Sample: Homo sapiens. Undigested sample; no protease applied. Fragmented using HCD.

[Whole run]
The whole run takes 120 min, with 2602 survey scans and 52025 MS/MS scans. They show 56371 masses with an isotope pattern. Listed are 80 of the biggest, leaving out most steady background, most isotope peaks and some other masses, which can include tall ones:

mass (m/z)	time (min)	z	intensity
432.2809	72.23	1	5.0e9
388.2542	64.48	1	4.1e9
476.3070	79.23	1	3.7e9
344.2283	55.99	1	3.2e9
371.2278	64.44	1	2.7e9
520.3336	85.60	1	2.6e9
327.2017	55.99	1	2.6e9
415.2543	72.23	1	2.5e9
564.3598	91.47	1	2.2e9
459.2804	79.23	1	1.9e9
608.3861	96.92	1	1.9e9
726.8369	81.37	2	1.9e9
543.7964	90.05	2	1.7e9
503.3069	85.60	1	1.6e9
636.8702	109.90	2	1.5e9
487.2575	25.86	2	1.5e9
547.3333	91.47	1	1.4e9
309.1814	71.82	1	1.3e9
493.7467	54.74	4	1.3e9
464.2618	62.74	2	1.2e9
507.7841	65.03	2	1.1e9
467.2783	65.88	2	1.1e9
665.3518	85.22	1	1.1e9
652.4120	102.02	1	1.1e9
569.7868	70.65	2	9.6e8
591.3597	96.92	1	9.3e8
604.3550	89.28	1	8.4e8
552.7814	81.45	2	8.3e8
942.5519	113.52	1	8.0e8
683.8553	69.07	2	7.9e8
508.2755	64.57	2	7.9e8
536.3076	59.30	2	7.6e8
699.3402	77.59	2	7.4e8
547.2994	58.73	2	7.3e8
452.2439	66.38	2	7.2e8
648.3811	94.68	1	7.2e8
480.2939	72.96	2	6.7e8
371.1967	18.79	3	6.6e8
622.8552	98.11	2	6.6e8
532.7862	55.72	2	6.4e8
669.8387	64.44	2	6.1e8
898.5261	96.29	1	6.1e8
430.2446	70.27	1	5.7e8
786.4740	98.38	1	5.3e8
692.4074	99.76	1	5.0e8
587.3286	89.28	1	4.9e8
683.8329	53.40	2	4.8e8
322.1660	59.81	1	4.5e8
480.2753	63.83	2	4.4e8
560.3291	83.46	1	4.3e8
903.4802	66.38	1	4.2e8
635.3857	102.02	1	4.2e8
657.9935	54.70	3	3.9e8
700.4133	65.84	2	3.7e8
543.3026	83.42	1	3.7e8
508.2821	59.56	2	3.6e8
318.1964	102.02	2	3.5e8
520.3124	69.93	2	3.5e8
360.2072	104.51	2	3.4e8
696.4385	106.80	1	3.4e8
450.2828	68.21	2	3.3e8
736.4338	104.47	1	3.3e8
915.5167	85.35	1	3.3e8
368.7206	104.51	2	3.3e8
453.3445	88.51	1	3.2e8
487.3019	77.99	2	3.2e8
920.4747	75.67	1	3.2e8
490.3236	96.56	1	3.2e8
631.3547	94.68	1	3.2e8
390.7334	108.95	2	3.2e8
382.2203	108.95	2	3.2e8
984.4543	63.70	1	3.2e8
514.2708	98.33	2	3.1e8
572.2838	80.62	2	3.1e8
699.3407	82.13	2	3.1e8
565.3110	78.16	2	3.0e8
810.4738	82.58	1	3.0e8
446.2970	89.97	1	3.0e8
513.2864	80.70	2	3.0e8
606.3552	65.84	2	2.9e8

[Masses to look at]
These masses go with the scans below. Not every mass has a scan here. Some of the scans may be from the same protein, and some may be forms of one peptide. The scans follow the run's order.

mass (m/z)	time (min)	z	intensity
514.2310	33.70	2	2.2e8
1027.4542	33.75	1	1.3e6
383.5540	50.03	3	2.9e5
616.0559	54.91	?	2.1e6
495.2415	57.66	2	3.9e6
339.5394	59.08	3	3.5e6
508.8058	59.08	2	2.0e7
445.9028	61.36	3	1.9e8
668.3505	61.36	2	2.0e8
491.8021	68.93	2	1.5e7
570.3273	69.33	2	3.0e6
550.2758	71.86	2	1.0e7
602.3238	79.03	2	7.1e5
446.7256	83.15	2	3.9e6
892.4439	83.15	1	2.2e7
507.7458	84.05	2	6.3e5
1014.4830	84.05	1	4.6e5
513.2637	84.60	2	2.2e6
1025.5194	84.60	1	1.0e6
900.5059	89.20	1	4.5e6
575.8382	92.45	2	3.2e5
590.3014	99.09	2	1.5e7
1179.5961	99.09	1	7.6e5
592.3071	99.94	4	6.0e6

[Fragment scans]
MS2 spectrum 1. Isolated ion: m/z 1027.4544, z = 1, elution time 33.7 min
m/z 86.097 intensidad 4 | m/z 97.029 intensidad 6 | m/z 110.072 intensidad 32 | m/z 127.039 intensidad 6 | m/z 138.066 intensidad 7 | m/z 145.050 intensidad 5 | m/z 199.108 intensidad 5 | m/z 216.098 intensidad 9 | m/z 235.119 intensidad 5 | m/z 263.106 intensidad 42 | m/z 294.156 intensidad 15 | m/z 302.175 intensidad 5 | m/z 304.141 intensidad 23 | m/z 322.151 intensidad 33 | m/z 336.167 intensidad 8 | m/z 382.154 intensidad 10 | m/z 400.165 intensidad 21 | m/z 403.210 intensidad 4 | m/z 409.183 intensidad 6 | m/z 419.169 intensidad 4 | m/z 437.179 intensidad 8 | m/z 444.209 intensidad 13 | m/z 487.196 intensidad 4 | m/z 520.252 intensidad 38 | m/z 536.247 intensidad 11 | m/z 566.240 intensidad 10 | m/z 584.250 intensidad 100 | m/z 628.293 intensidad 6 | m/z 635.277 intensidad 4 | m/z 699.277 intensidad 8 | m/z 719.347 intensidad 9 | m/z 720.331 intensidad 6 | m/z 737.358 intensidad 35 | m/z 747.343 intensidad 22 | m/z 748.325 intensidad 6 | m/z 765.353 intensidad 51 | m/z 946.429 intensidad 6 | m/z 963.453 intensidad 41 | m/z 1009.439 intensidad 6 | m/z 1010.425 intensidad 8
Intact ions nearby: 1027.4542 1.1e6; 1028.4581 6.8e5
Peptide call: NTIDPSHPM(+15.99)
Posterior probability: 99%
Peaks accounted for:
m/z 86.097 intensidad 4 immonium L/I | m/z 97.029 intensidad 6 ? | m/z 110.072 intensidad 32 immonium H | m/z 127.039 intensidad 6 ? | m/z 138.066 intensidad 7 ? | m/z 145.050 intensidad 5 ? | m/z 199.108 intensidad 5 y2-CH4SO | m/z 216.098 intensidad 9 b2 | m/z 235.119 intensidad 5 HP internal | m/z 263.106 intensidad 42 y2 | m/z 294.156 intensidad 15 ? | m/z 302.175 intensidad 5 ? | m/z 304.141 intensidad 23 PSH-H2O internal | m/z 322.151 intensidad 33 PSH internal | m/z 336.167 intensidad 8 y3-CH4SO | m/z 382.154 intensidad 10 y3-H2O | m/z 400.165 intensidad 21 y3 | m/z 403.210 intensidad 4 ? | m/z 409.183 intensidad 6 ? | m/z 419.169 intensidad 4 ? | m/z 437.179 intensidad 8 DPSH internal | m/z 444.209 intensidad 13 b4 | m/z 487.196 intensidad 4 y4 | m/z 520.252 intensidad 38 y5-CH4SO | m/z 536.247 intensidad 11 ? | m/z 566.240 intensidad 10 y5-H2O | m/z 584.250 intensidad 100 y5 | m/z 628.293 intensidad 6 b6 | m/z 635.277 intensidad 4 y6-CH4SO | m/z 699.277 intensidad 8 y6 | m/z 719.347 intensidad 9 ? | m/z 720.331 intensidad 6 ? | m/z 737.358 intensidad 35 a7 | m/z 747.343 intensidad 22 b7-H2O | m/z 748.325 intensidad 6 b7-NH3 | m/z 765.353 intensidad 51 b7 | m/z 946.429 intensidad 6 ? | m/z 963.453 intensidad 41 parent-CH4SO | m/z 1009.439 intensidad 6 parent-H2O | m/z 1010.425 intensidad 8 parent-NH3

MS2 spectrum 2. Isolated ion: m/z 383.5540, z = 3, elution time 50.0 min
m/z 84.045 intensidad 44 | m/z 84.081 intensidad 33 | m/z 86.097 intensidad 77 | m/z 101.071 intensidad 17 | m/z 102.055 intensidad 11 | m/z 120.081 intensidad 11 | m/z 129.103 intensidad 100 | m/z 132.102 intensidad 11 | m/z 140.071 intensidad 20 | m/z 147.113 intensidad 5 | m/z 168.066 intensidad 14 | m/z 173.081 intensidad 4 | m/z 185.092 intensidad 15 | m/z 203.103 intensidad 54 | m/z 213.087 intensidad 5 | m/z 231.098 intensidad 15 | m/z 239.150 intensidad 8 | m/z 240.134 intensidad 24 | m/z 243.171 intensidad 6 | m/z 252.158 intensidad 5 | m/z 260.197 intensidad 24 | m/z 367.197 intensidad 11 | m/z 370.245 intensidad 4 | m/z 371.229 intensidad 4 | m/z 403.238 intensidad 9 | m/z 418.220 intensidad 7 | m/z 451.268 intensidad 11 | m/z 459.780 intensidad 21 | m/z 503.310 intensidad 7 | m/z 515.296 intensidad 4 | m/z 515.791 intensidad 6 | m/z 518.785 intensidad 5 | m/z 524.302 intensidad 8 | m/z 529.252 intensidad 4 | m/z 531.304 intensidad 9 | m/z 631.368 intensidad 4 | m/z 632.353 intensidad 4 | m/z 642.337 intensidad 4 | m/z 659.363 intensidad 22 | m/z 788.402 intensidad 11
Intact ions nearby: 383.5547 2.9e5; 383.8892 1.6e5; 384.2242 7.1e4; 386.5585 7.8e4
Peptide call: TEFRNIQKL
Posterior probability: 99%
Peaks accounted for:
m/z 84.045 intensidad 44 immonium E-H2O | m/z 84.081 intensidad 33 immonium K-NH3 | m/z 86.097 intensidad 77 immonium L/I | m/z 101.071 intensidad 17 immonium Q | m/z 102.055 intensidad 11 immonium E | m/z 120.081 intensidad 11 immonium F | m/z 129.103 intensidad 100 ? | m/z 132.102 intensidad 11 y1 | m/z 140.071 intensidad 20 ? | m/z 147.113 intensidad 5 ? | m/z 168.066 intensidad 14 ? | m/z 173.081 intensidad 4 ? | m/z 185.092 intensidad 15 ? | m/z 203.103 intensidad 54 a2 | m/z 213.087 intensidad 5 b2-H2O | m/z 231.098 intensidad 15 b2 | m/z 239.150 intensidad 8 ? | m/z 240.134 intensidad 24 ? | m/z 243.171 intensidad 6 y2-NH3 | m/z 252.158 intensidad 5 ? | m/z 260.197 intensidad 24 y2 | m/z 367.197 intensidad 11 ? | m/z 370.245 intensidad 4 y3-H2O | m/z 371.229 intensidad 4 y3-NH3 | m/z 403.238 intensidad 9 ? | m/z 418.220 intensidad 7 FRN internal | m/z 451.268 intensidad 11 y7-NH3^2+ | m/z 459.780 intensidad 21 y7^2+ | m/z 503.310 intensidad 7 ? | m/z 515.296 intensidad 4 y8-H2O^2+ | m/z 515.791 intensidad 6 y8-NH3^2+ | m/z 518.785 intensidad 5 ? | m/z 524.302 intensidad 8 y8^2+ | m/z 529.252 intensidad 4 ? | m/z 531.304 intensidad 9 FRNI internal | m/z 631.368 intensidad 4 ? | m/z 632.353 intensidad 4 ? | m/z 642.337 intensidad 4 ? | m/z 659.363 intensidad 22 ? | m/z 788.402 intensidad 11 ?

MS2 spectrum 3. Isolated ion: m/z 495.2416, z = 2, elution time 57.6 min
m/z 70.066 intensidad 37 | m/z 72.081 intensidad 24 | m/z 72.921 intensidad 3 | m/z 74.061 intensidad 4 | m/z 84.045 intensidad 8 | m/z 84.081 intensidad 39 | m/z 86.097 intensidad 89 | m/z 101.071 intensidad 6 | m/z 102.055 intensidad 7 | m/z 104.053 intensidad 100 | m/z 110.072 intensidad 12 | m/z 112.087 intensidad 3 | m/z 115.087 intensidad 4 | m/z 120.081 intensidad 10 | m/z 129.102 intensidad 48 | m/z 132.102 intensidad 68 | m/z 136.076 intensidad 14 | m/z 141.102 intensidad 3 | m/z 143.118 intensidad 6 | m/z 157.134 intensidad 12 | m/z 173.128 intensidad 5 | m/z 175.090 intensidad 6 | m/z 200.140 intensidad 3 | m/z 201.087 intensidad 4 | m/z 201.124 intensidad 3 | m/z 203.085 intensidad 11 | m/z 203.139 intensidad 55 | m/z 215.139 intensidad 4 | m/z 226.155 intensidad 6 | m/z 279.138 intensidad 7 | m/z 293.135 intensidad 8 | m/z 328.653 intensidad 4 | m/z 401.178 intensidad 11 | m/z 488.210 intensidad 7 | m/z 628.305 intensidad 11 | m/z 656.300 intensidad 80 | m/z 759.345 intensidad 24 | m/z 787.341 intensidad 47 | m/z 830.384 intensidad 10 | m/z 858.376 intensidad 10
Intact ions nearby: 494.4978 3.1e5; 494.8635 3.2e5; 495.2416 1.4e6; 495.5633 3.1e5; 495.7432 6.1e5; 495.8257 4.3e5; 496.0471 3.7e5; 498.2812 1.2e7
Peptide call: REDSPAMAL
Posterior probability: 99%
Peaks accounted for:
m/z 70.066 intensidad 37 immonium P | m/z 72.081 intensidad 24 ? | m/z 72.921 intensidad 3 ? | m/z 74.061 intensidad 4 ? | m/z 84.045 intensidad 8 immonium E-H2O | m/z 84.081 intensidad 39 ? | m/z 86.097 intensidad 89 immonium L/I | m/z 101.071 intensidad 6 ? | m/z 102.055 intensidad 7 immonium E | m/z 104.053 intensidad 100 immonium M | m/z 110.072 intensidad 12 ? | m/z 112.087 intensidad 3 immonium R-NH3 | m/z 115.087 intensidad 4 ? | m/z 120.081 intensidad 10 ? | m/z 129.102 intensidad 48 ? | m/z 132.102 intensidad 68 y1 | m/z 136.076 intensidad 14 ? | m/z 141.102 intensidad 3 ? | m/z 143.118 intensidad 6 ? | m/z 157.134 intensidad 12 ? | m/z 173.128 intensidad 5 ? | m/z 175.090 intensidad 6 AM-CO internal | m/z 200.140 intensidad 3 ? | m/z 201.087 intensidad 4 ? | m/z 201.124 intensidad 3 ? | m/z 203.085 intensidad 11 AM internal | m/z 203.139 intensidad 55 y2 | m/z 215.139 intensidad 4 ? | m/z 226.155 intensidad 6 ? | m/z 279.138 intensidad 7 ? | m/z 293.135 intensidad 8 b5^2+ | m/z 328.653 intensidad 4 b6^2+ | m/z 401.178 intensidad 11 b3 | m/z 488.210 intensidad 7 b4 | m/z 628.305 intensidad 11 a6 | m/z 656.300 intensidad 80 b6 | m/z 759.345 intensidad 24 a7 | m/z 787.341 intensidad 47 b7 | m/z 830.384 intensidad 10 a8 | m/z 858.376 intensidad 10 b8

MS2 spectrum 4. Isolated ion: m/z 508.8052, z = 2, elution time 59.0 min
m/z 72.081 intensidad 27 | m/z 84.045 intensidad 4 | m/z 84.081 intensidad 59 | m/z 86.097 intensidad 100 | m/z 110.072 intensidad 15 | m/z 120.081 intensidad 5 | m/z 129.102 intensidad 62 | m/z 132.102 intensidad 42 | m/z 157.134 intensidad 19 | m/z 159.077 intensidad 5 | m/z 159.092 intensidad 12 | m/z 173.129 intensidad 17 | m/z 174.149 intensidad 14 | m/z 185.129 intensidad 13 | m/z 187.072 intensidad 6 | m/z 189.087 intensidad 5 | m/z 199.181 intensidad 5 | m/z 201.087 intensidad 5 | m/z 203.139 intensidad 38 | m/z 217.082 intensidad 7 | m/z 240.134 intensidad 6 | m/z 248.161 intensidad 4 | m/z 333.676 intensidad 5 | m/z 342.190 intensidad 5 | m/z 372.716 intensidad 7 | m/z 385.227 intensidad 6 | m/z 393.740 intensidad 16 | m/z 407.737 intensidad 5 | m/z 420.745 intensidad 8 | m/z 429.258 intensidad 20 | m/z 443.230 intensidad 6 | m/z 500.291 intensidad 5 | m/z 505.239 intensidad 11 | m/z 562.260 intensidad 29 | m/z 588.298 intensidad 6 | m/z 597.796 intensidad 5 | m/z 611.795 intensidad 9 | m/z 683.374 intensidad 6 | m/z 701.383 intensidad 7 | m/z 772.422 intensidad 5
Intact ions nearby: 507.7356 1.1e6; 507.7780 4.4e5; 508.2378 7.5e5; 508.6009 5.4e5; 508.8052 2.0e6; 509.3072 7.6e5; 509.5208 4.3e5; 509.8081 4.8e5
Peptide call: KEDSKLIAL
Posterior probability: 98%
Peaks accounted for:
m/z 72.081 intensidad 27 ? | m/z 84.045 intensidad 4 immonium E-H2O | m/z 84.081 intensidad 59 immonium K-NH3 | m/z 86.097 intensidad 100 immonium L/I | m/z 110.072 intensidad 15 ? | m/z 120.081 intensidad 5 ? | m/z 129.102 intensidad 62 ? | m/z 132.102 intensidad 42 y1 | m/z 157.134 intensidad 19 ? | m/z 159.077 intensidad 5 ? | m/z 159.092 intensidad 12 ? | m/z 173.129 intensidad 17 ? | m/z 174.149 intensidad 14 ? | m/z 185.129 intensidad 13 y2-H2O | m/z 187.072 intensidad 6 ? | m/z 189.087 intensidad 5 ? | m/z 199.181 intensidad 5 ? | m/z 201.087 intensidad 5 ? | m/z 203.139 intensidad 38 y2 | m/z 217.082 intensidad 7 ? | m/z 240.134 intensidad 6 b2-H2O | m/z 248.161 intensidad 4 ? | m/z 333.676 intensidad 5 ? | m/z 342.190 intensidad 5 b6-H2O^2+ | m/z 372.716 intensidad 7 ? | m/z 385.227 intensidad 6 ? | m/z 393.740 intensidad 16 ? | m/z 407.737 intensidad 5 b7^2+ | m/z 420.745 intensidad 8 ? | m/z 429.258 intensidad 20 ? | m/z 443.230 intensidad 6 ? | m/z 500.291 intensidad 5 parent-NH3^2+ | m/z 505.239 intensidad 11 ? | m/z 562.260 intensidad 29 ? | m/z 588.298 intensidad 6 b5 | m/z 597.796 intensidad 5 ? | m/z 611.795 intensidad 9 ? | m/z 683.374 intensidad 6 b6-H2O | m/z 701.383 intensidad 7 b6 | m/z 772.422 intensidad 5 ?

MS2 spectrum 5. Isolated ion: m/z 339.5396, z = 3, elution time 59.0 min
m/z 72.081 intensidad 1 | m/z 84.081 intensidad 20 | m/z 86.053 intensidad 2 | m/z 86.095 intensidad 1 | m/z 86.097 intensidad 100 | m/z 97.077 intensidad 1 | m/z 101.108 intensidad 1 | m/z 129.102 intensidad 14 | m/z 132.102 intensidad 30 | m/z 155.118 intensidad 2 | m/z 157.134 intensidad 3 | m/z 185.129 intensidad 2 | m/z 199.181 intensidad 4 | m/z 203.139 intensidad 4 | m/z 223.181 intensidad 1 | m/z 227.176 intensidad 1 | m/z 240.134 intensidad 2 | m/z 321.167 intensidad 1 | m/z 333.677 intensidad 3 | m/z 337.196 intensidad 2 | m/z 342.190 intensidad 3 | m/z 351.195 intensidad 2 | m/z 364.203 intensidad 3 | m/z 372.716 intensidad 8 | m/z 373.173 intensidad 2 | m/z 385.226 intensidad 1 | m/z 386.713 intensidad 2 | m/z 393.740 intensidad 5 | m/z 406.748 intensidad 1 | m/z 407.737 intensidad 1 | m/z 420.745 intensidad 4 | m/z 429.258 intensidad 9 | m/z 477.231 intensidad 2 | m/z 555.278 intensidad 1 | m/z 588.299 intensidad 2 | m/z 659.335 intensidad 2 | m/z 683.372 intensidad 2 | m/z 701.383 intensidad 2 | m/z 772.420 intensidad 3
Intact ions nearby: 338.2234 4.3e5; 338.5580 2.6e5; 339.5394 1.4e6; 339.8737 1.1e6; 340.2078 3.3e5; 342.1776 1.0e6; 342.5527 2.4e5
The same neutral mass as scan 4, at another charge and at about the same time. Recurring here: scan 4's b5, b6, b7^2+, y1 and y2.
Peptide call: KEDSKLIAL
Posterior probability: 99%
Peaks accounted for:
m/z 72.081 intensidad 1 ? | m/z 84.081 intensidad 20 immonium K-NH3 | m/z 86.053 intensidad 2 ? | m/z 86.095 intensidad 1 ? | m/z 86.097 intensidad 100 immonium L/I | m/z 97.077 intensidad 1 ? | m/z 101.108 intensidad 1 a1 | m/z 129.102 intensidad 14 ? | m/z 132.102 intensidad 30 y1 | m/z 155.118 intensidad 2 ? | m/z 157.134 intensidad 3 ? | m/z 185.129 intensidad 2 y2-H2O | m/z 199.181 intensidad 4 LI-CO internal | m/z 203.139 intensidad 4 y2 | m/z 223.181 intensidad 1 ? | m/z 227.176 intensidad 1 LI internal | m/z 240.134 intensidad 2 b2-H2O | m/z 321.167 intensidad 1 ? | m/z 333.677 intensidad 3 ? | m/z 337.196 intensidad 2 ? | m/z 342.190 intensidad 3 b6-H2O^2+ | m/z 351.195 intensidad 2 b6^2+ | m/z 364.203 intensidad 3 ? | m/z 372.716 intensidad 8 ? | m/z 373.173 intensidad 2 b3 | m/z 385.226 intensidad 1 ? | m/z 386.713 intensidad 2 ? | m/z 393.740 intensidad 5 ? | m/z 406.748 intensidad 1 ? | m/z 407.737 intensidad 1 b7^2+ | m/z 420.745 intensidad 4 ? | m/z 429.258 intensidad 9 ? | m/z 477.231 intensidad 2 ? | m/z 555.278 intensidad 1 ? | m/z 588.299 intensidad 2 b5 | m/z 659.335 intensidad 2 ? | m/z 683.372 intensidad 2 b6-H2O | m/z 701.383 intensidad 2 b6 | m/z 772.420 intensidad 3 ?

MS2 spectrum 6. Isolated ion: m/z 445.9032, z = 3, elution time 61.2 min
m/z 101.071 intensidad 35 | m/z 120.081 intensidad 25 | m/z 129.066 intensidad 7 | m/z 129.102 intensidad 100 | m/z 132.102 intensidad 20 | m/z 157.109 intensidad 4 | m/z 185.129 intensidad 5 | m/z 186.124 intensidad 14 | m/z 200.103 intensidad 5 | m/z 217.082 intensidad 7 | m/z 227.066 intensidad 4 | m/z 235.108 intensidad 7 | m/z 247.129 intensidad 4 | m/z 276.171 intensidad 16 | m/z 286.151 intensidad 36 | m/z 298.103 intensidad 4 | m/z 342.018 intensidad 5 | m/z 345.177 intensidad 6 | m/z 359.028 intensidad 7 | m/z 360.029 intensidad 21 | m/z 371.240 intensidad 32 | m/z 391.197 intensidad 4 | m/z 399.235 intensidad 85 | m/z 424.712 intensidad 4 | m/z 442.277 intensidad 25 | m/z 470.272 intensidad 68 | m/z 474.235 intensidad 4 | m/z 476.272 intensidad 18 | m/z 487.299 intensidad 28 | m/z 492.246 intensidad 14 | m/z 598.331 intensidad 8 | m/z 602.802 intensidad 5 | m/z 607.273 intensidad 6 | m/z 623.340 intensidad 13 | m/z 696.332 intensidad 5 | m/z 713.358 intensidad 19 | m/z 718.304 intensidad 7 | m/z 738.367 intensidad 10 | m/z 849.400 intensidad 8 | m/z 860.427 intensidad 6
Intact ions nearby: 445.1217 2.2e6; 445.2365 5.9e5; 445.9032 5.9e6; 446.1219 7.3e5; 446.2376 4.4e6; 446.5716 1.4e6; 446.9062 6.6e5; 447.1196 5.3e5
Peptide call: REIAQDFKTDL
Posterior probability: 99%
Peaks accounted for:
m/z 101.071 intensidad 35 immonium Q | m/z 120.081 intensidad 25 immonium F | m/z 129.066 intensidad 7 ? | m/z 129.102 intensidad 100 ? | m/z 132.102 intensidad 20 y1 | m/z 157.109 intensidad 4 ? | m/z 185.129 intensidad 5 IA internal | m/z 186.124 intensidad 14 ? | m/z 200.103 intensidad 5 AQ internal | m/z 217.082 intensidad 7 TD internal | m/z 227.066 intensidad 4 ? | m/z 235.108 intensidad 7 ? | m/z 247.129 intensidad 4 y2 | m/z 276.171 intensidad 16 FK internal | m/z 286.151 intensidad 36 b2 | m/z 298.103 intensidad 4 ? | m/z 342.018 intensidad 5 ? | m/z 345.177 intensidad 6 KTD internal | m/z 359.028 intensidad 7 ? | m/z 360.029 intensidad 21 ? | m/z 371.240 intensidad 32 a3 | m/z 391.197 intensidad 4 DFK internal | m/z 399.235 intensidad 85 b3 | m/z 424.712 intensidad 4 y7-H2O^2+ | m/z 442.277 intensidad 25 a4 | m/z 470.272 intensidad 68 b4 | m/z 474.235 intensidad 4 ? | m/z 476.272 intensidad 18 y4 | m/z 487.299 intensidad 28 ? | m/z 492.246 intensidad 14 DFKT internal | m/z 598.331 intensidad 8 b5 | m/z 602.802 intensidad 5 b10^2+ | m/z 607.273 intensidad 6 ? | m/z 623.340 intensidad 13 y5 | m/z 696.332 intensidad 5 b6-NH3 | m/z 713.358 intensidad 19 b6 | m/z 718.304 intensidad 7 ? | m/z 738.367 intensidad 10 y6 | m/z 849.400 intensidad 8 y7-NH3 | m/z 860.427 intensidad 6 b7

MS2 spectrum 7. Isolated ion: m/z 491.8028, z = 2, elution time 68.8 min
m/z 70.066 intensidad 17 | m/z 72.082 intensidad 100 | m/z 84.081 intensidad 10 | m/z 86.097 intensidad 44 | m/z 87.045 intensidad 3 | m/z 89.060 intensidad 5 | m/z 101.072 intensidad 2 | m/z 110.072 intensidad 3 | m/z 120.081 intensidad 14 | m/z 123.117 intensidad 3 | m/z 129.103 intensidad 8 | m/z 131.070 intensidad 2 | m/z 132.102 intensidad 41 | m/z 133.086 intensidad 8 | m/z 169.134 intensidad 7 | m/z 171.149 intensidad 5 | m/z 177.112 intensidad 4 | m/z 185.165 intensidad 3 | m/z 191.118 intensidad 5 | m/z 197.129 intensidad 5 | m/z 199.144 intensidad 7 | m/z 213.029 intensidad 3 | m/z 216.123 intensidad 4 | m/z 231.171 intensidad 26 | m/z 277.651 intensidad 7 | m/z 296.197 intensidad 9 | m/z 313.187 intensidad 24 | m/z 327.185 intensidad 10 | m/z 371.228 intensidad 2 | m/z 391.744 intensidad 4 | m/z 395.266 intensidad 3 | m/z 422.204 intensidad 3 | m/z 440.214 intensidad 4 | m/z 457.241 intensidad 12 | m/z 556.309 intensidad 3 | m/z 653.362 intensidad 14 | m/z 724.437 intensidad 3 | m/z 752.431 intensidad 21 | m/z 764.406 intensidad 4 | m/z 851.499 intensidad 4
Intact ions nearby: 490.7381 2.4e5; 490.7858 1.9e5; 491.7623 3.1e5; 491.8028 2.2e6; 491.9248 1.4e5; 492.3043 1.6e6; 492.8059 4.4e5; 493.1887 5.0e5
Peptide call: KQAEPVVVL
Posterior probability: 55%
Alternatives: KEAQPVVVI, 30%
Another sequence also explains some of the peaks.
Peaks accounted for, taking the likeliest candidate:
m/z 70.066 intensidad 17 immonium P | m/z 72.082 intensidad 100 immonium V | m/z 84.081 intensidad 10 immonium K-NH3 | m/z 86.097 intensidad 44 immonium L/I | m/z 87.045 intensidad 3 ? | m/z 89.060 intensidad 5 ? | m/z 101.072 intensidad 2 immonium Q | m/z 110.072 intensidad 3 ? | m/z 120.081 intensidad 14 ? | m/z 123.117 intensidad 3 ? | m/z 129.103 intensidad 8 ? | m/z 131.070 intensidad 2 ? | m/z 132.102 intensidad 41 y1 | m/z 133.086 intensidad 8 ? | m/z 169.134 intensidad 7 PV-CO internal | m/z 171.149 intensidad 5 VV-CO internal | m/z 177.112 intensidad 4 ? | m/z 185.165 intensidad 3 ? | m/z 191.118 intensidad 5 ? | m/z 197.129 intensidad 5 PV internal | m/z 199.144 intensidad 7 VV internal | m/z 213.029 intensidad 3 ? | m/z 216.123 intensidad 4 ? | m/z 231.171 intensidad 26 y2 | m/z 277.651 intensidad 7 b5^2+ | m/z 296.197 intensidad 9 PVV internal | m/z 313.187 intensidad 24 ? | m/z 327.185 intensidad 10 b6^2+ | m/z 371.228 intensidad 2 ? | m/z 391.744 intensidad 4 ? | m/z 395.266 intensidad 3 PVVV internal | m/z 422.204 intensidad 3 ? | m/z 440.214 intensidad 4 b4-NH3 | m/z 457.241 intensidad 12 b4 | m/z 556.309 intensidad 3 ? | m/z 653.362 intensidad 14 b6 | m/z 724.437 intensidad 3 a7 | m/z 752.431 intensidad 21 b7 | m/z 764.406 intensidad 4 ? | m/z 851.499 intensidad 4 b8

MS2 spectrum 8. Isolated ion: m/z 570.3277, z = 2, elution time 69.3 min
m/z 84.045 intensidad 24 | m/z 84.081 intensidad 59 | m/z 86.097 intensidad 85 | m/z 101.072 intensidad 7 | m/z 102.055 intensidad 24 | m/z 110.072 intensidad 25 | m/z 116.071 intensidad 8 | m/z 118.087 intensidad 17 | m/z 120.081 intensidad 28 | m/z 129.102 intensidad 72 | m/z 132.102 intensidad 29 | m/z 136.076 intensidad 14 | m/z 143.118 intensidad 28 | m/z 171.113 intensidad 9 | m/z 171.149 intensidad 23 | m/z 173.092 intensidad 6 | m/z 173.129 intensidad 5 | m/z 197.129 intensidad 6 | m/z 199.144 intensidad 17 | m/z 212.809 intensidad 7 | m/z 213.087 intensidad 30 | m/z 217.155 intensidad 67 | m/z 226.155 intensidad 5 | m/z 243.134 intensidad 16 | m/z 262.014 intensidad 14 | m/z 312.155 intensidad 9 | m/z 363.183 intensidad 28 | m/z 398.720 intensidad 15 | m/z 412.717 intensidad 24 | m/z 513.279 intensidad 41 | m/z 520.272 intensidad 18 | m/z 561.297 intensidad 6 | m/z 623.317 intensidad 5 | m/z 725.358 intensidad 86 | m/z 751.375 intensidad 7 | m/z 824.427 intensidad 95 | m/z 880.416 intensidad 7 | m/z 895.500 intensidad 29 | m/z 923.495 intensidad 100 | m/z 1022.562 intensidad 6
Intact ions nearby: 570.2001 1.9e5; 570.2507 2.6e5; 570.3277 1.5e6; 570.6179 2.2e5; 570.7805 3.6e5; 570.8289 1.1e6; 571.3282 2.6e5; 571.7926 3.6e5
Peptide call: REVQPDVVVV
Posterior probability: 99%
Peaks accounted for:
m/z 84.045 intensidad 24 immonium E-H2O | m/z 84.081 intensidad 59 ? | m/z 86.097 intensidad 85 ? | m/z 101.072 intensidad 7 immonium Q | m/z 102.055 intensidad 24 immonium E | m/z 110.072 intensidad 25 ? | m/z 116.071 intensidad 8 ? | m/z 118.087 intensidad 17 y1 | m/z 120.081 intensidad 28 ? | m/z 129.102 intensidad 72 ? | m/z 132.102 intensidad 29 ? | m/z 136.076 intensidad 14 ? | m/z 143.118 intensidad 28 ? | m/z 171.113 intensidad 9 ? | m/z 171.149 intensidad 23 ? | m/z 173.092 intensidad 6 ? | m/z 173.129 intensidad 5 ? | m/z 197.129 intensidad 6 ? | m/z 199.144 intensidad 17 y2-H2O | m/z 212.809 intensidad 7 ? | m/z 213.087 intensidad 30 PD internal | m/z 217.155 intensidad 67 y2 | m/z 226.155 intensidad 5 ? | m/z 243.134 intensidad 16 ? | m/z 262.014 intensidad 14 ? | m/z 312.155 intensidad 9 PDV internal | m/z 363.183 intensidad 28 b6^2+ | m/z 398.720 intensidad 15 ? | m/z 412.717 intensidad 24 b7^2+ | m/z 513.279 intensidad 41 b4 | m/z 520.272 intensidad 18 ? | m/z 561.297 intensidad 6 ? | m/z 623.317 intensidad 5 ? | m/z 725.358 intensidad 86 b6 | m/z 751.375 intensidad 7 ? | m/z 824.427 intensidad 95 b7 | m/z 880.416 intensidad 7 ? | m/z 895.500 intensidad 29 a8 | m/z 923.495 intensidad 100 b8 | m/z 1022.562 intensidad 6 b9

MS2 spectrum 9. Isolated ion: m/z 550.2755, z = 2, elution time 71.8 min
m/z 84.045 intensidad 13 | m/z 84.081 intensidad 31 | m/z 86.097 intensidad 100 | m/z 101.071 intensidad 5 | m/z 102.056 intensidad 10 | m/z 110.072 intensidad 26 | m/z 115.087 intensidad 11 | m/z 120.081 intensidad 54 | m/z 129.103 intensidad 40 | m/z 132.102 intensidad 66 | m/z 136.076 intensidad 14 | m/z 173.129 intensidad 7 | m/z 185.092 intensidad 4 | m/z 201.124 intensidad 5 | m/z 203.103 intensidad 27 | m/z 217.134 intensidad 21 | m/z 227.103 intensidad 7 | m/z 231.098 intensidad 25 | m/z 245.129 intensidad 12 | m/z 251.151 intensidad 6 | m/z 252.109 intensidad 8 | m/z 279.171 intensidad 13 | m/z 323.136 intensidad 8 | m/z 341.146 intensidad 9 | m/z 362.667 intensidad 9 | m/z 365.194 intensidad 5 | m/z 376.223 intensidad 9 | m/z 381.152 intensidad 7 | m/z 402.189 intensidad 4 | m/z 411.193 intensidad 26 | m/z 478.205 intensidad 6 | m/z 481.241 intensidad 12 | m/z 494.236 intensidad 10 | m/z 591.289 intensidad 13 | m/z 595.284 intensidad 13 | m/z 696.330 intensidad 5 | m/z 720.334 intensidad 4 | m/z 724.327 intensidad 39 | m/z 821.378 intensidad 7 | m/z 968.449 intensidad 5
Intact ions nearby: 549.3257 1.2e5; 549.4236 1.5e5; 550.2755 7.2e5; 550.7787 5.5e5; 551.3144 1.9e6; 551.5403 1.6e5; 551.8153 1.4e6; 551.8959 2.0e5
Peptide call: TEIHNEPFL
Posterior probability: 99%
Peaks accounted for:
m/z 84.045 intensidad 13 immonium E-H2O | m/z 84.081 intensidad 31 ? | m/z 86.097 intensidad 100 immonium L/I | m/z 101.071 intensidad 5 ? | m/z 102.056 intensidad 10 immonium E | m/z 110.072 intensidad 26 immonium H | m/z 115.087 intensidad 11 ? | m/z 120.081 intensidad 54 immonium F | m/z 129.103 intensidad 40 ? | m/z 132.102 intensidad 66 y1 | m/z 136.076 intensidad 14 ? | m/z 173.129 intensidad 7 ? | m/z 185.092 intensidad 4 ? | m/z 201.124 intensidad 5 ? | m/z 203.103 intensidad 27 a2 | m/z 217.134 intensidad 21 PF-CO internal | m/z 227.103 intensidad 7 EP internal | m/z 231.098 intensidad 25 b2 | m/z 245.129 intensidad 12 PF internal | m/z 251.151 intensidad 6 IH internal | m/z 252.109 intensidad 8 HN internal | m/z 279.171 intensidad 13 y2 | m/z 323.136 intensidad 8 NEP-H2O internal | m/z 341.146 intensidad 9 NEP internal | m/z 362.667 intensidad 9 b6^2+ | m/z 365.194 intensidad 5 IHN internal | m/z 376.223 intensidad 9 y3 | m/z 381.152 intensidad 7 HNE internal | m/z 402.189 intensidad 4 b7-H2O^2+ | m/z 411.193 intensidad 26 b7^2+ | m/z 478.205 intensidad 6 HNEP internal | m/z 481.241 intensidad 12 b4 | m/z 494.236 intensidad 10 EIHN internal | m/z 591.289 intensidad 13 ? | m/z 595.284 intensidad 13 b5 | m/z 696.330 intensidad 5 a6 | m/z 720.334 intensidad 4 ? | m/z 724.327 intensidad 39 b6 | m/z 821.378 intensidad 7 b7 | m/z 968.449 intensidad 5 b8

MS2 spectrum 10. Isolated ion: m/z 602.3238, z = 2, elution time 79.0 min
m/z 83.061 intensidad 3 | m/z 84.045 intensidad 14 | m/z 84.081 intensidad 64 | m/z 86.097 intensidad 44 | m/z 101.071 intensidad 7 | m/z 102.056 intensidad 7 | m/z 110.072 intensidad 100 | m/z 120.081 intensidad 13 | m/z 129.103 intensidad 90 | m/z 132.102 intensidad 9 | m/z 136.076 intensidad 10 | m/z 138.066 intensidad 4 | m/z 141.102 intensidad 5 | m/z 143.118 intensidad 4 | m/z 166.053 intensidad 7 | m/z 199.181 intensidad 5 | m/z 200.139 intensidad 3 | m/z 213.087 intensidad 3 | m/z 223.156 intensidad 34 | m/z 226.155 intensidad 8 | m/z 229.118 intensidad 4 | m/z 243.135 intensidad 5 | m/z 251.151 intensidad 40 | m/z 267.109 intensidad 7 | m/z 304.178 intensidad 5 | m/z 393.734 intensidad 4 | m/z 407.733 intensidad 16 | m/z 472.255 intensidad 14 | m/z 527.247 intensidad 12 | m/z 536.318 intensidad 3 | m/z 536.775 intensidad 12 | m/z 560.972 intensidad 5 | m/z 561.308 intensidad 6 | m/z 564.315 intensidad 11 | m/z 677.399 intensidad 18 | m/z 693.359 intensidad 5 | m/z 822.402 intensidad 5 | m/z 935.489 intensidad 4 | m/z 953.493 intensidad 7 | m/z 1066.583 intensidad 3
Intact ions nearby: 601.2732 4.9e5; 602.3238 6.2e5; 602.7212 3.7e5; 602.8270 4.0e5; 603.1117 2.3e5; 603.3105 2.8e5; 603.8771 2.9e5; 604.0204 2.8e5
Peptide call: HLAELLHEEL
Posterior probability: 99%
Peaks accounted for:
m/z 83.061 intensidad 3 ? | m/z 84.045 intensidad 14 immonium E-H2O | m/z 84.081 intensidad 64 ? | m/z 86.097 intensidad 44 immonium L/I | m/z 101.071 intensidad 7 ? | m/z 102.056 intensidad 7 immonium E | m/z 110.072 intensidad 100 immonium H | m/z 120.081 intensidad 13 ? | m/z 129.103 intensidad 90 ? | m/z 132.102 intensidad 9 y1 | m/z 136.076 intensidad 10 ? | m/z 138.066 intensidad 4 ? | m/z 141.102 intensidad 5 ? | m/z 143.118 intensidad 4 ? | m/z 166.053 intensidad 7 ? | m/z 199.181 intensidad 5 ? | m/z 200.139 intensidad 3 ? | m/z 213.087 intensidad 3 ? | m/z 223.156 intensidad 34 a2 | m/z 226.155 intensidad 8 ? | m/z 229.118 intensidad 4 ? | m/z 243.135 intensidad 5 y2-H2O | m/z 251.151 intensidad 40 b2 | m/z 267.109 intensidad 7 HE internal | m/z 304.178 intensidad 5 b3-H2O | m/z 393.734 intensidad 4 ? | m/z 407.733 intensidad 16 b7^2+ | m/z 472.255 intensidad 14 b8^2+ | m/z 527.247 intensidad 12 y4 | m/z 536.318 intensidad 3 a5 | m/z 536.775 intensidad 12 b9^2+ | m/z 560.972 intensidad 5 ? | m/z 561.308 intensidad 6 ? | m/z 564.315 intensidad 11 b5 | m/z 677.399 intensidad 18 b6 | m/z 693.359 intensidad 5 ? | m/z 822.402 intensidad 5 ? | m/z 935.489 intensidad 4 y8-H2O | m/z 953.493 intensidad 7 y8 | m/z 1066.583 intensidad 3 y9

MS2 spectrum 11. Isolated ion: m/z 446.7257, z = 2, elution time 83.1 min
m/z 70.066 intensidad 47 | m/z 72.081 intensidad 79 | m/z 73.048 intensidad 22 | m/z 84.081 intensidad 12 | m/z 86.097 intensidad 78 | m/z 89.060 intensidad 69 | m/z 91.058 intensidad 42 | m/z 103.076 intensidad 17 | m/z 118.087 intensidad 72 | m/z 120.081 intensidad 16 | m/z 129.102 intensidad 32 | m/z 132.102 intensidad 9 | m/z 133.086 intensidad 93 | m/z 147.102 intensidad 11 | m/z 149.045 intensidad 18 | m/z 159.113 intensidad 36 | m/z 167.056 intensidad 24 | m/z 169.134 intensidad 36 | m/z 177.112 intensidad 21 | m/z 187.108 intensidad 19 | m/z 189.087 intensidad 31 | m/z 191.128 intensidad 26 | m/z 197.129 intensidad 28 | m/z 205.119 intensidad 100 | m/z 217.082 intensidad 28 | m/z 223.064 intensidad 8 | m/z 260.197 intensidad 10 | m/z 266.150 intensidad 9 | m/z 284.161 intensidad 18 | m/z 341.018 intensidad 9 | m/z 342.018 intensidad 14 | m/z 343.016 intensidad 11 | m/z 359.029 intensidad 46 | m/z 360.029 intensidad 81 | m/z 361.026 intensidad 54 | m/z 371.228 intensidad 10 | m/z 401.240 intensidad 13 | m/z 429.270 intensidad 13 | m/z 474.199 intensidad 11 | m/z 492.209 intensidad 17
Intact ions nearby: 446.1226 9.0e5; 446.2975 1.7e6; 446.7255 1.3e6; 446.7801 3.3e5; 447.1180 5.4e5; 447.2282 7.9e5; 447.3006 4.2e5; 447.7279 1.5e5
Peptide call: SEFGAPVSV
Posterior probability: 98%
Peaks accounted for:
m/z 70.066 intensidad 47 immonium P | m/z 72.081 intensidad 79 immonium V | m/z 73.048 intensidad 22 ? | m/z 84.081 intensidad 12 ? | m/z 86.097 intensidad 78 ? | m/z 89.060 intensidad 69 ? | m/z 91.058 intensidad 42 ? | m/z 103.076 intensidad 17 ? | m/z 118.087 intensidad 72 y1 | m/z 120.081 intensidad 16 immonium F | m/z 129.102 intensidad 32 ? | m/z 132.102 intensidad 9 ? | m/z 133.086 intensidad 93 ? | m/z 147.102 intensidad 11 ? | m/z 149.045 intensidad 18 ? | m/z 159.113 intensidad 36 ? | m/z 167.056 intensidad 24 ? | m/z 169.134 intensidad 36 ? | m/z 177.112 intensidad 21 ? | m/z 187.108 intensidad 19 y2-H2O | m/z 189.087 intensidad 31 a2 | m/z 191.128 intensidad 26 ? | m/z 197.129 intensidad 28 ? | m/z 205.119 intensidad 100 y2 | m/z 217.082 intensidad 28 b2 | m/z 223.064 intensidad 8 ? | m/z 260.197 intensidad 10 ? | m/z 266.150 intensidad 9 PVS-H2O internal | m/z 284.161 intensidad 18 PVS internal | m/z 341.018 intensidad 9 ? | m/z 342.018 intensidad 14 ? | m/z 343.016 intensidad 11 ? | m/z 359.029 intensidad 46 ? | m/z 360.029 intensidad 81 ? | m/z 361.026 intensidad 54 ? | m/z 371.228 intensidad 10 ? | m/z 401.240 intensidad 13 y4 | m/z 429.270 intensidad 13 ? | m/z 474.199 intensidad 11 b5-H2O | m/z 492.209 intensidad 17 b5

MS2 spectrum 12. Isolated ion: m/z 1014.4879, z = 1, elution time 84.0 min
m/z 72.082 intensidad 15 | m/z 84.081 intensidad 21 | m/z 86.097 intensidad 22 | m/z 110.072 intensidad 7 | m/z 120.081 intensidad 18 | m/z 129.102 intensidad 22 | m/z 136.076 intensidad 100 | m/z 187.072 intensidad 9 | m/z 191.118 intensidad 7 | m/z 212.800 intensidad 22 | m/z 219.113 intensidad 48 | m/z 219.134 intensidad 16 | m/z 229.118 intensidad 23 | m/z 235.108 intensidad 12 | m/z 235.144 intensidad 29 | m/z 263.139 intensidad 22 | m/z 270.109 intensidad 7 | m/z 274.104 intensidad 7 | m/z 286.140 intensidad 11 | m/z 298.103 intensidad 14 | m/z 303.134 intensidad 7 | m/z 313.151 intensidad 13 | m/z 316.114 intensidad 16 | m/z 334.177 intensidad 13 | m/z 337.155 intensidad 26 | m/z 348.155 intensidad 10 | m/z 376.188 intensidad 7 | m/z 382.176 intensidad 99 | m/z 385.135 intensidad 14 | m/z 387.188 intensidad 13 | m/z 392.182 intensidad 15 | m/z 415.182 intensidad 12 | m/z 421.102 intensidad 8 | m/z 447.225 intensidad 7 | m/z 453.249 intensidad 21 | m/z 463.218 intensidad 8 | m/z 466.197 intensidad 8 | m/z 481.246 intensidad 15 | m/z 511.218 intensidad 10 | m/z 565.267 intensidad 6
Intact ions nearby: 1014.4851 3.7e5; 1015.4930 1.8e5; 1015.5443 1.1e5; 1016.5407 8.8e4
Peptide call: FAYVEGESL
Posterior probability: 90%
Peaks accounted for:
m/z 72.082 intensidad 15 immonium V | m/z 84.081 intensidad 21 ? | m/z 86.097 intensidad 22 immonium L/I | m/z 110.072 intensidad 7 ? | m/z 120.081 intensidad 18 immonium F | m/z 129.102 intensidad 22 ? | m/z 136.076 intensidad 100 immonium Y | m/z 187.072 intensidad 9 EG internal | m/z 191.118 intensidad 7 a2 | m/z 212.800 intensidad 22 ? | m/z 219.113 intensidad 48 b2 | m/z 219.134 intensidad 16 y2 | m/z 229.118 intensidad 23 VE internal | m/z 235.108 intensidad 12 AY internal | m/z 235.144 intensidad 29 YV-CO internal | m/z 263.139 intensidad 22 YV internal | m/z 270.109 intensidad 7 ? | m/z 274.104 intensidad 7 GES internal | m/z 286.140 intensidad 11 VEG internal | m/z 298.103 intensidad 14 EGE-H2O internal | m/z 303.134 intensidad 7 ? | m/z 313.151 intensidad 13 ? | m/z 316.114 intensidad 16 EGE internal | m/z 334.177 intensidad 13 AYV internal | m/z 337.155 intensidad 26 ? | m/z 348.155 intensidad 10 ? | m/z 376.188 intensidad 7 ? | m/z 382.176 intensidad 99 b3 | m/z 385.135 intensidad 14 ? | m/z 387.188 intensidad 13 y4-H2O | m/z 392.182 intensidad 15 YVE internal | m/z 415.182 intensidad 12 VEGE internal | m/z 421.102 intensidad 8 ? | m/z 447.225 intensidad 7 ? | m/z 453.249 intensidad 21 a4 | m/z 463.218 intensidad 8 AYVE internal | m/z 466.197 intensidad 8 ? | m/z 481.246 intensidad 15 b4 | m/z 511.218 intensidad 10 ? | m/z 565.267 intensidad 6 ?

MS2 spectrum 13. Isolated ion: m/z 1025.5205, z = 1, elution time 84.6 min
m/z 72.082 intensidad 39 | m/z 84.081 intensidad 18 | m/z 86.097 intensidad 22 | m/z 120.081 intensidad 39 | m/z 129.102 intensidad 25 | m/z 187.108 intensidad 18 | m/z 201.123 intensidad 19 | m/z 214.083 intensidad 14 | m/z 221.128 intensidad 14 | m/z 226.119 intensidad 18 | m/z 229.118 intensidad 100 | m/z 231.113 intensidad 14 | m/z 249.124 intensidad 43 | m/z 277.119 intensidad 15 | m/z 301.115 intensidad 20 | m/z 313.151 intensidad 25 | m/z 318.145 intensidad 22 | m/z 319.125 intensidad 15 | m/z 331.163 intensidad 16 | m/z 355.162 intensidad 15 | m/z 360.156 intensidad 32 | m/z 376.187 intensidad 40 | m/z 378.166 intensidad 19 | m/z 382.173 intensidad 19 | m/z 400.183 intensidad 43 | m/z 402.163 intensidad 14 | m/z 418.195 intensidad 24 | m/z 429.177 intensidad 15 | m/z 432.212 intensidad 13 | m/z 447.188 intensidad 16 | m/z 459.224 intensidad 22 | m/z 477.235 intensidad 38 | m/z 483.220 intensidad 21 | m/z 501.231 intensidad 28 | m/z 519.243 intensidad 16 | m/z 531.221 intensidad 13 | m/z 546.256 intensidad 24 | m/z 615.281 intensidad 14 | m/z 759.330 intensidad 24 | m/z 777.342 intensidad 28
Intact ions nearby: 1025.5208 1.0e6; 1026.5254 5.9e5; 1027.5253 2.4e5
Peptide call: VEFTSSGSVL
Posterior probability: 90%
Peaks accounted for:
m/z 72.082 intensidad 39 immonium V | m/z 84.081 intensidad 18 ? | m/z 86.097 intensidad 22 immonium L/I | m/z 120.081 intensidad 39 immonium F | m/z 129.102 intensidad 25 ? | m/z 187.108 intensidad 18 ? | m/z 201.123 intensidad 19 a2 | m/z 214.083 intensidad 14 ? | m/z 221.128 intensidad 14 ? | m/z 226.119 intensidad 18 ? | m/z 229.118 intensidad 100 b2 | m/z 231.113 intensidad 14 ? | m/z 249.124 intensidad 43 ? | m/z 277.119 intensidad 15 ? | m/z 301.115 intensidad 20 ? | m/z 313.151 intensidad 25 ? | m/z 318.145 intensidad 22 ? | m/z 319.125 intensidad 15 SSGS internal | m/z 331.163 intensidad 16 SGSV internal | m/z 355.162 intensidad 15 ? | m/z 360.156 intensidad 32 EFT-H2O internal | m/z 376.187 intensidad 40 b3 | m/z 378.166 intensidad 19 EFT internal | m/z 382.173 intensidad 19 ? | m/z 400.183 intensidad 43 ? | m/z 402.163 intensidad 14 ? | m/z 418.195 intensidad 24 ? | m/z 429.177 intensidad 15 ? | m/z 432.212 intensidad 13 ? | m/z 447.188 intensidad 16 ? | m/z 459.224 intensidad 22 ? | m/z 477.235 intensidad 38 b4 | m/z 483.220 intensidad 21 ? | m/z 501.231 intensidad 28 ? | m/z 519.243 intensidad 16 ? | m/z 531.221 intensidad 13 ? | m/z 546.256 intensidad 24 b5-H2O | m/z 615.281 intensidad 14 ? | m/z 759.330 intensidad 24 ? | m/z 777.342 intensidad 28 b8-H2O

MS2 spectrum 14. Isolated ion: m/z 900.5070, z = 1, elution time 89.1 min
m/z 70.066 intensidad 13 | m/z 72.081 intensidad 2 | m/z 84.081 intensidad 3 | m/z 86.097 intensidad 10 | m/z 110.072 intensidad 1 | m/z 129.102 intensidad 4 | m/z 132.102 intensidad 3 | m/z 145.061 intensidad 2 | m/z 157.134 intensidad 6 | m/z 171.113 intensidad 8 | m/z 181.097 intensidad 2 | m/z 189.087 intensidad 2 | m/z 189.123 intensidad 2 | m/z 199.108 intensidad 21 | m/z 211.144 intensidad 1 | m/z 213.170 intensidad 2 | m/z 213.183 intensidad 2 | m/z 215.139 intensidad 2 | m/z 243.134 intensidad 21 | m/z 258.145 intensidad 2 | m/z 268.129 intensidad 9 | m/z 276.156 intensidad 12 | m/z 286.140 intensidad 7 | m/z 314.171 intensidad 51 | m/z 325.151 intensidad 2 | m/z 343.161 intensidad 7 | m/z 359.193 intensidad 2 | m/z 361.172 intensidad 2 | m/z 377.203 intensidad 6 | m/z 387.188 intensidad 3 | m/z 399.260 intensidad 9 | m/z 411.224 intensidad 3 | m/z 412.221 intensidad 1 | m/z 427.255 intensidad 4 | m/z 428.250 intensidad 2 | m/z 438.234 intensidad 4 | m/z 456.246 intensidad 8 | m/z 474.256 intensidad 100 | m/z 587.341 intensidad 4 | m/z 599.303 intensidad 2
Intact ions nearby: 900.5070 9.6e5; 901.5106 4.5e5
Peptide call: LEAIPTSGL
Posterior probability: 95%
Alternatives: LEALPTGTV, 5%
Another sequence also explains some of the peaks.
Peaks accounted for, taking the likeliest candidate:
m/z 70.066 intensidad 13 immonium P | m/z 72.081 intensidad 2 ? | m/z 84.081 intensidad 3 ? | m/z 86.097 intensidad 10 immonium L/I | m/z 110.072 intensidad 1 ? | m/z 129.102 intensidad 4 ? | m/z 132.102 intensidad 3 y1 | m/z 145.061 intensidad 2 SG internal | m/z 157.134 intensidad 6 ? | m/z 171.113 intensidad 8 y2-H2O | m/z 181.097 intensidad 2 PT-H2O internal | m/z 189.087 intensidad 2 TS internal | m/z 189.123 intensidad 2 y2 | m/z 199.108 intensidad 21 PT internal | m/z 211.144 intensidad 1 IP internal | m/z 213.170 intensidad 2 ? | m/z 213.183 intensidad 2 ? | m/z 215.139 intensidad 2 a2 | m/z 243.134 intensidad 21 b2 | m/z 258.145 intensidad 2 y3-H2O | m/z 268.129 intensidad 9 PTS-H2O internal | m/z 276.156 intensidad 12 y3 | m/z 286.140 intensidad 7 PTS internal | m/z 314.171 intensidad 51 b3 | m/z 325.151 intensidad 2 ? | m/z 343.161 intensidad 7 PTSG internal | m/z 359.193 intensidad 2 y4-H2O | m/z 361.172 intensidad 2 ? | m/z 377.203 intensidad 6 y4 | m/z 387.188 intensidad 3 ? | m/z 399.260 intensidad 9 a4 | m/z 411.224 intensidad 3 EAIP internal | m/z 412.221 intensidad 1 ? | m/z 427.255 intensidad 4 b4 | m/z 428.250 intensidad 2 ? | m/z 438.234 intensidad 4 ? | m/z 456.246 intensidad 8 y5-H2O | m/z 474.256 intensidad 100 y5 | m/z 587.341 intensidad 4 y6 | m/z 599.303 intensidad 2 ?

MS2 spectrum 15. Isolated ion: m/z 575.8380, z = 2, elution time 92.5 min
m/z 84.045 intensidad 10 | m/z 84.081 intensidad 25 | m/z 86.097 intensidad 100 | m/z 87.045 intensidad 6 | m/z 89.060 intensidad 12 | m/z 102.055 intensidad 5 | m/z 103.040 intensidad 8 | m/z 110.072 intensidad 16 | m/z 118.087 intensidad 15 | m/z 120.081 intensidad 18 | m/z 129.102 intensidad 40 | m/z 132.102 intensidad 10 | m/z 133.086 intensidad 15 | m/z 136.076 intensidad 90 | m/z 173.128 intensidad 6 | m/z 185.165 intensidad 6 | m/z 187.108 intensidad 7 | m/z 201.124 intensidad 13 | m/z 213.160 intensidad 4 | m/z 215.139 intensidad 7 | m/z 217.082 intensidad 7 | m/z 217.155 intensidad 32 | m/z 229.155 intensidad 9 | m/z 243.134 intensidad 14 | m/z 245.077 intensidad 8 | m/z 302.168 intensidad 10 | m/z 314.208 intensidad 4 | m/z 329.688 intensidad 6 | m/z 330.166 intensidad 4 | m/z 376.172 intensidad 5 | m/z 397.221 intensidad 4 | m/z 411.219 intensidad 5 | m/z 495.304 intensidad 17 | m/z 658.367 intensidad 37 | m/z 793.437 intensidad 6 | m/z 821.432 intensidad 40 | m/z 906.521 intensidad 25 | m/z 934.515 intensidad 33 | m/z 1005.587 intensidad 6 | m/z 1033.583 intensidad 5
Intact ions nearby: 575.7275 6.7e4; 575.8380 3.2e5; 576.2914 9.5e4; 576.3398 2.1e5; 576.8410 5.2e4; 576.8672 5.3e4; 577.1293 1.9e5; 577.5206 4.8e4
Peptide call: RLPQYYIVV
Posterior probability: 98%
Peaks accounted for:
m/z 84.045 intensidad 10 immonium Q-NH3 | m/z 84.081 intensidad 25 ? | m/z 86.097 intensidad 100 immonium L/I | m/z 87.045 intensidad 6 ? | m/z 89.060 intensidad 12 ? | m/z 102.055 intensidad 5 ? | m/z 103.040 intensidad 8 ? | m/z 110.072 intensidad 16 ? | m/z 118.087 intensidad 15 y1 | m/z 120.081 intensidad 18 ? | m/z 129.102 intensidad 40 ? | m/z 132.102 intensidad 10 ? | m/z 133.086 intensidad 15 ? | m/z 136.076 intensidad 90 immonium Y | m/z 173.128 intensidad 6 ? | m/z 185.165 intensidad 6 IV-CO internal | m/z 187.108 intensidad 7 ? | m/z 201.124 intensidad 13 ? | m/z 213.160 intensidad 4 IV internal | m/z 215.139 intensidad 7 ? | m/z 217.082 intensidad 7 ? | m/z 217.155 intensidad 32 y2 | m/z 229.155 intensidad 9 ? | m/z 243.134 intensidad 14 ? | m/z 245.077 intensidad 8 ? | m/z 302.168 intensidad 10 ? | m/z 314.208 intensidad 4 ? | m/z 329.688 intensidad 6 b5^2+ | m/z 330.166 intensidad 4 ? | m/z 376.172 intensidad 5 ? | m/z 397.221 intensidad 4 ? | m/z 411.219 intensidad 5 b6^2+ | m/z 495.304 intensidad 17 b4 | m/z 658.367 intensidad 37 b5 | m/z 793.437 intensidad 6 a6 | m/z 821.432 intensidad 40 b6 | m/z 906.521 intensidad 25 a7 | m/z 934.515 intensidad 33 b7 | m/z 1005.587 intensidad 6 a8 | m/z 1033.583 intensidad 5 b8

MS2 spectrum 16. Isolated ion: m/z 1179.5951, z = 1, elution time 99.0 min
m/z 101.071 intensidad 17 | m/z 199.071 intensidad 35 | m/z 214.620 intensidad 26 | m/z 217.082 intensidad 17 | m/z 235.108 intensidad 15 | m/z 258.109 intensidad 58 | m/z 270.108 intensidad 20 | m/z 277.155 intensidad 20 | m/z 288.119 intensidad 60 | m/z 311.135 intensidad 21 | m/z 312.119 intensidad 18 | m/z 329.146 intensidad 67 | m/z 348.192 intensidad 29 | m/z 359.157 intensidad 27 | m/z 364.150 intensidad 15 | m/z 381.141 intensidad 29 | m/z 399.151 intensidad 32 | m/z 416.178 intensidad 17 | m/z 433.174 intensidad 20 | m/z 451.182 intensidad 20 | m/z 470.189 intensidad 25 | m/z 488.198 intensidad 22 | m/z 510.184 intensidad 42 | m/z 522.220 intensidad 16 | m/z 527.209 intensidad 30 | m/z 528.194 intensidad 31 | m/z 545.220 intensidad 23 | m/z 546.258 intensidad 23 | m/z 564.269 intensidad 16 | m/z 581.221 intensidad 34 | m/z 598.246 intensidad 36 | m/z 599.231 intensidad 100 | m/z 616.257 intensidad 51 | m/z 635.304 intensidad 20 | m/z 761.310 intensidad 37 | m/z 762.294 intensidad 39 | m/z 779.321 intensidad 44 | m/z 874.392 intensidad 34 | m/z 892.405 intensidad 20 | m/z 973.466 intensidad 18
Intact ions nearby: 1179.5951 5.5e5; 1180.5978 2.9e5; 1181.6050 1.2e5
Peptide call: QEASEAYLVGL
Posterior probability: 99%
Peaks accounted for:
m/z 101.071 intensidad 17 a1 | m/z 199.071 intensidad 35 SE-H2O internal | m/z 214.620 intensidad 26 ? | m/z 217.082 intensidad 17 SE internal | m/z 235.108 intensidad 15 AY internal | m/z 258.109 intensidad 58 b2 | m/z 270.108 intensidad 20 EAS-H2O internal | m/z 277.155 intensidad 20 YL internal | m/z 288.119 intensidad 60 EAS internal | m/z 311.135 intensidad 21 ? | m/z 312.119 intensidad 18 ? | m/z 329.146 intensidad 67 b3 | m/z 348.192 intensidad 29 AYL internal | m/z 359.157 intensidad 27 ASEA internal | m/z 364.150 intensidad 15 EAY internal | m/z 381.141 intensidad 29 ? | m/z 399.151 intensidad 32 ? | m/z 416.178 intensidad 17 b4 | m/z 433.174 intensidad 20 ? | m/z 451.182 intensidad 20 SEAY internal | m/z 470.189 intensidad 25 ? | m/z 488.198 intensidad 22 ? | m/z 510.184 intensidad 42 ? | m/z 522.220 intensidad 16 ? | m/z 527.209 intensidad 30 b5-H2O | m/z 528.194 intensidad 31 b5-NH3 | m/z 545.220 intensidad 23 b5 | m/z 546.258 intensidad 23 ? | m/z 564.269 intensidad 16 ? | m/z 581.221 intensidad 34 ? | m/z 598.246 intensidad 36 b6-H2O | m/z 599.231 intensidad 100 b6-NH3 | m/z 616.257 intensidad 51 b6 | m/z 635.304 intensidad 20 ? | m/z 761.310 intensidad 37 b7-H2O | m/z 762.294 intensidad 39 b7-NH3 | m/z 779.321 intensidad 44 b7 | m/z 874.392 intensidad 34 b8-H2O | m/z 892.405 intensidad 20 b8 | m/z 973.466 intensidad 18 b9-H2O

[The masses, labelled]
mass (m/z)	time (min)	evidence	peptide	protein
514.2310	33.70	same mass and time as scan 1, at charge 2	NTIDPSHPM(+15.99)	AARS1
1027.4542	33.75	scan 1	NTIDPSHPM(+15.99)	AARS1
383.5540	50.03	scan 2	TEFRNIQKL	MKI67
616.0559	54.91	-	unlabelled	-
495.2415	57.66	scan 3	REDSPAMAL	MED14
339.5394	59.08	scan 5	KEDSKLIAL	USP48
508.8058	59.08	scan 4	KEDSKLIAL	USP48
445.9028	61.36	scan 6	REIAQDFKTDL	H3-3A (or a close relative)
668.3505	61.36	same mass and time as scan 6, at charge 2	REIAQDFKTDL	H3-3A (or a close relative)
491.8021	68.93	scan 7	KQAEPVVVL (uncertain)	-
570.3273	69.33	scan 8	REVQPDVVVV	TRABD
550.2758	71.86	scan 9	TEIHNEPFL	MKI67
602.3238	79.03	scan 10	HLAELLHEEL	TAF1C
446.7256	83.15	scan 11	SEFGAPVSV	PELP1
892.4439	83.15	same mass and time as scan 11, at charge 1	SEFGAPVSV	PELP1
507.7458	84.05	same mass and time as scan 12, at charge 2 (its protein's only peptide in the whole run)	FAYVEGESL	NFS1 (rests on one peptide)
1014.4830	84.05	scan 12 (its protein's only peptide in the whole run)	FAYVEGESL	NFS1 (rests on one peptide)
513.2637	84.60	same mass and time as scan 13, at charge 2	VEFTSSGSVL	DDX42
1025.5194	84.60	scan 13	VEFTSSGSVL	DDX42
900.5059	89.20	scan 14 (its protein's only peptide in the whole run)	LEAIPTSGL	AGPAT2 (rests on one peptide)
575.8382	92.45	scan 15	RLPQYYIVV	MED14
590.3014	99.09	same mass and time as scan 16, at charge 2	QEASEAYLVGL	H3-3A (or a close relative)
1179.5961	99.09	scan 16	QEASEAYLVGL	H3-3A (or a close relative)
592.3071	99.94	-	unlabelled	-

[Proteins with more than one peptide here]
- Scans 2 and 9: 2 peptides of Proliferation marker protein Ki-67 (MKI67, P46013). These scans cover residues 437-445 and 879-887 of its 3256 residues.
- Scans 3 and 15: 2 peptides of Mediator of RNA polymerase II transcription subunit 14 (MED14, O60244). These scans cover residues 544-552 and 578-586 of its 1454 residues.
- Scans 6 and 16: 2 peptides of Histone H3.3 (H3-3A, P84243). These scans cover residues 73-83 and 94-104 of its 136 residues. Each could also come from a close relative.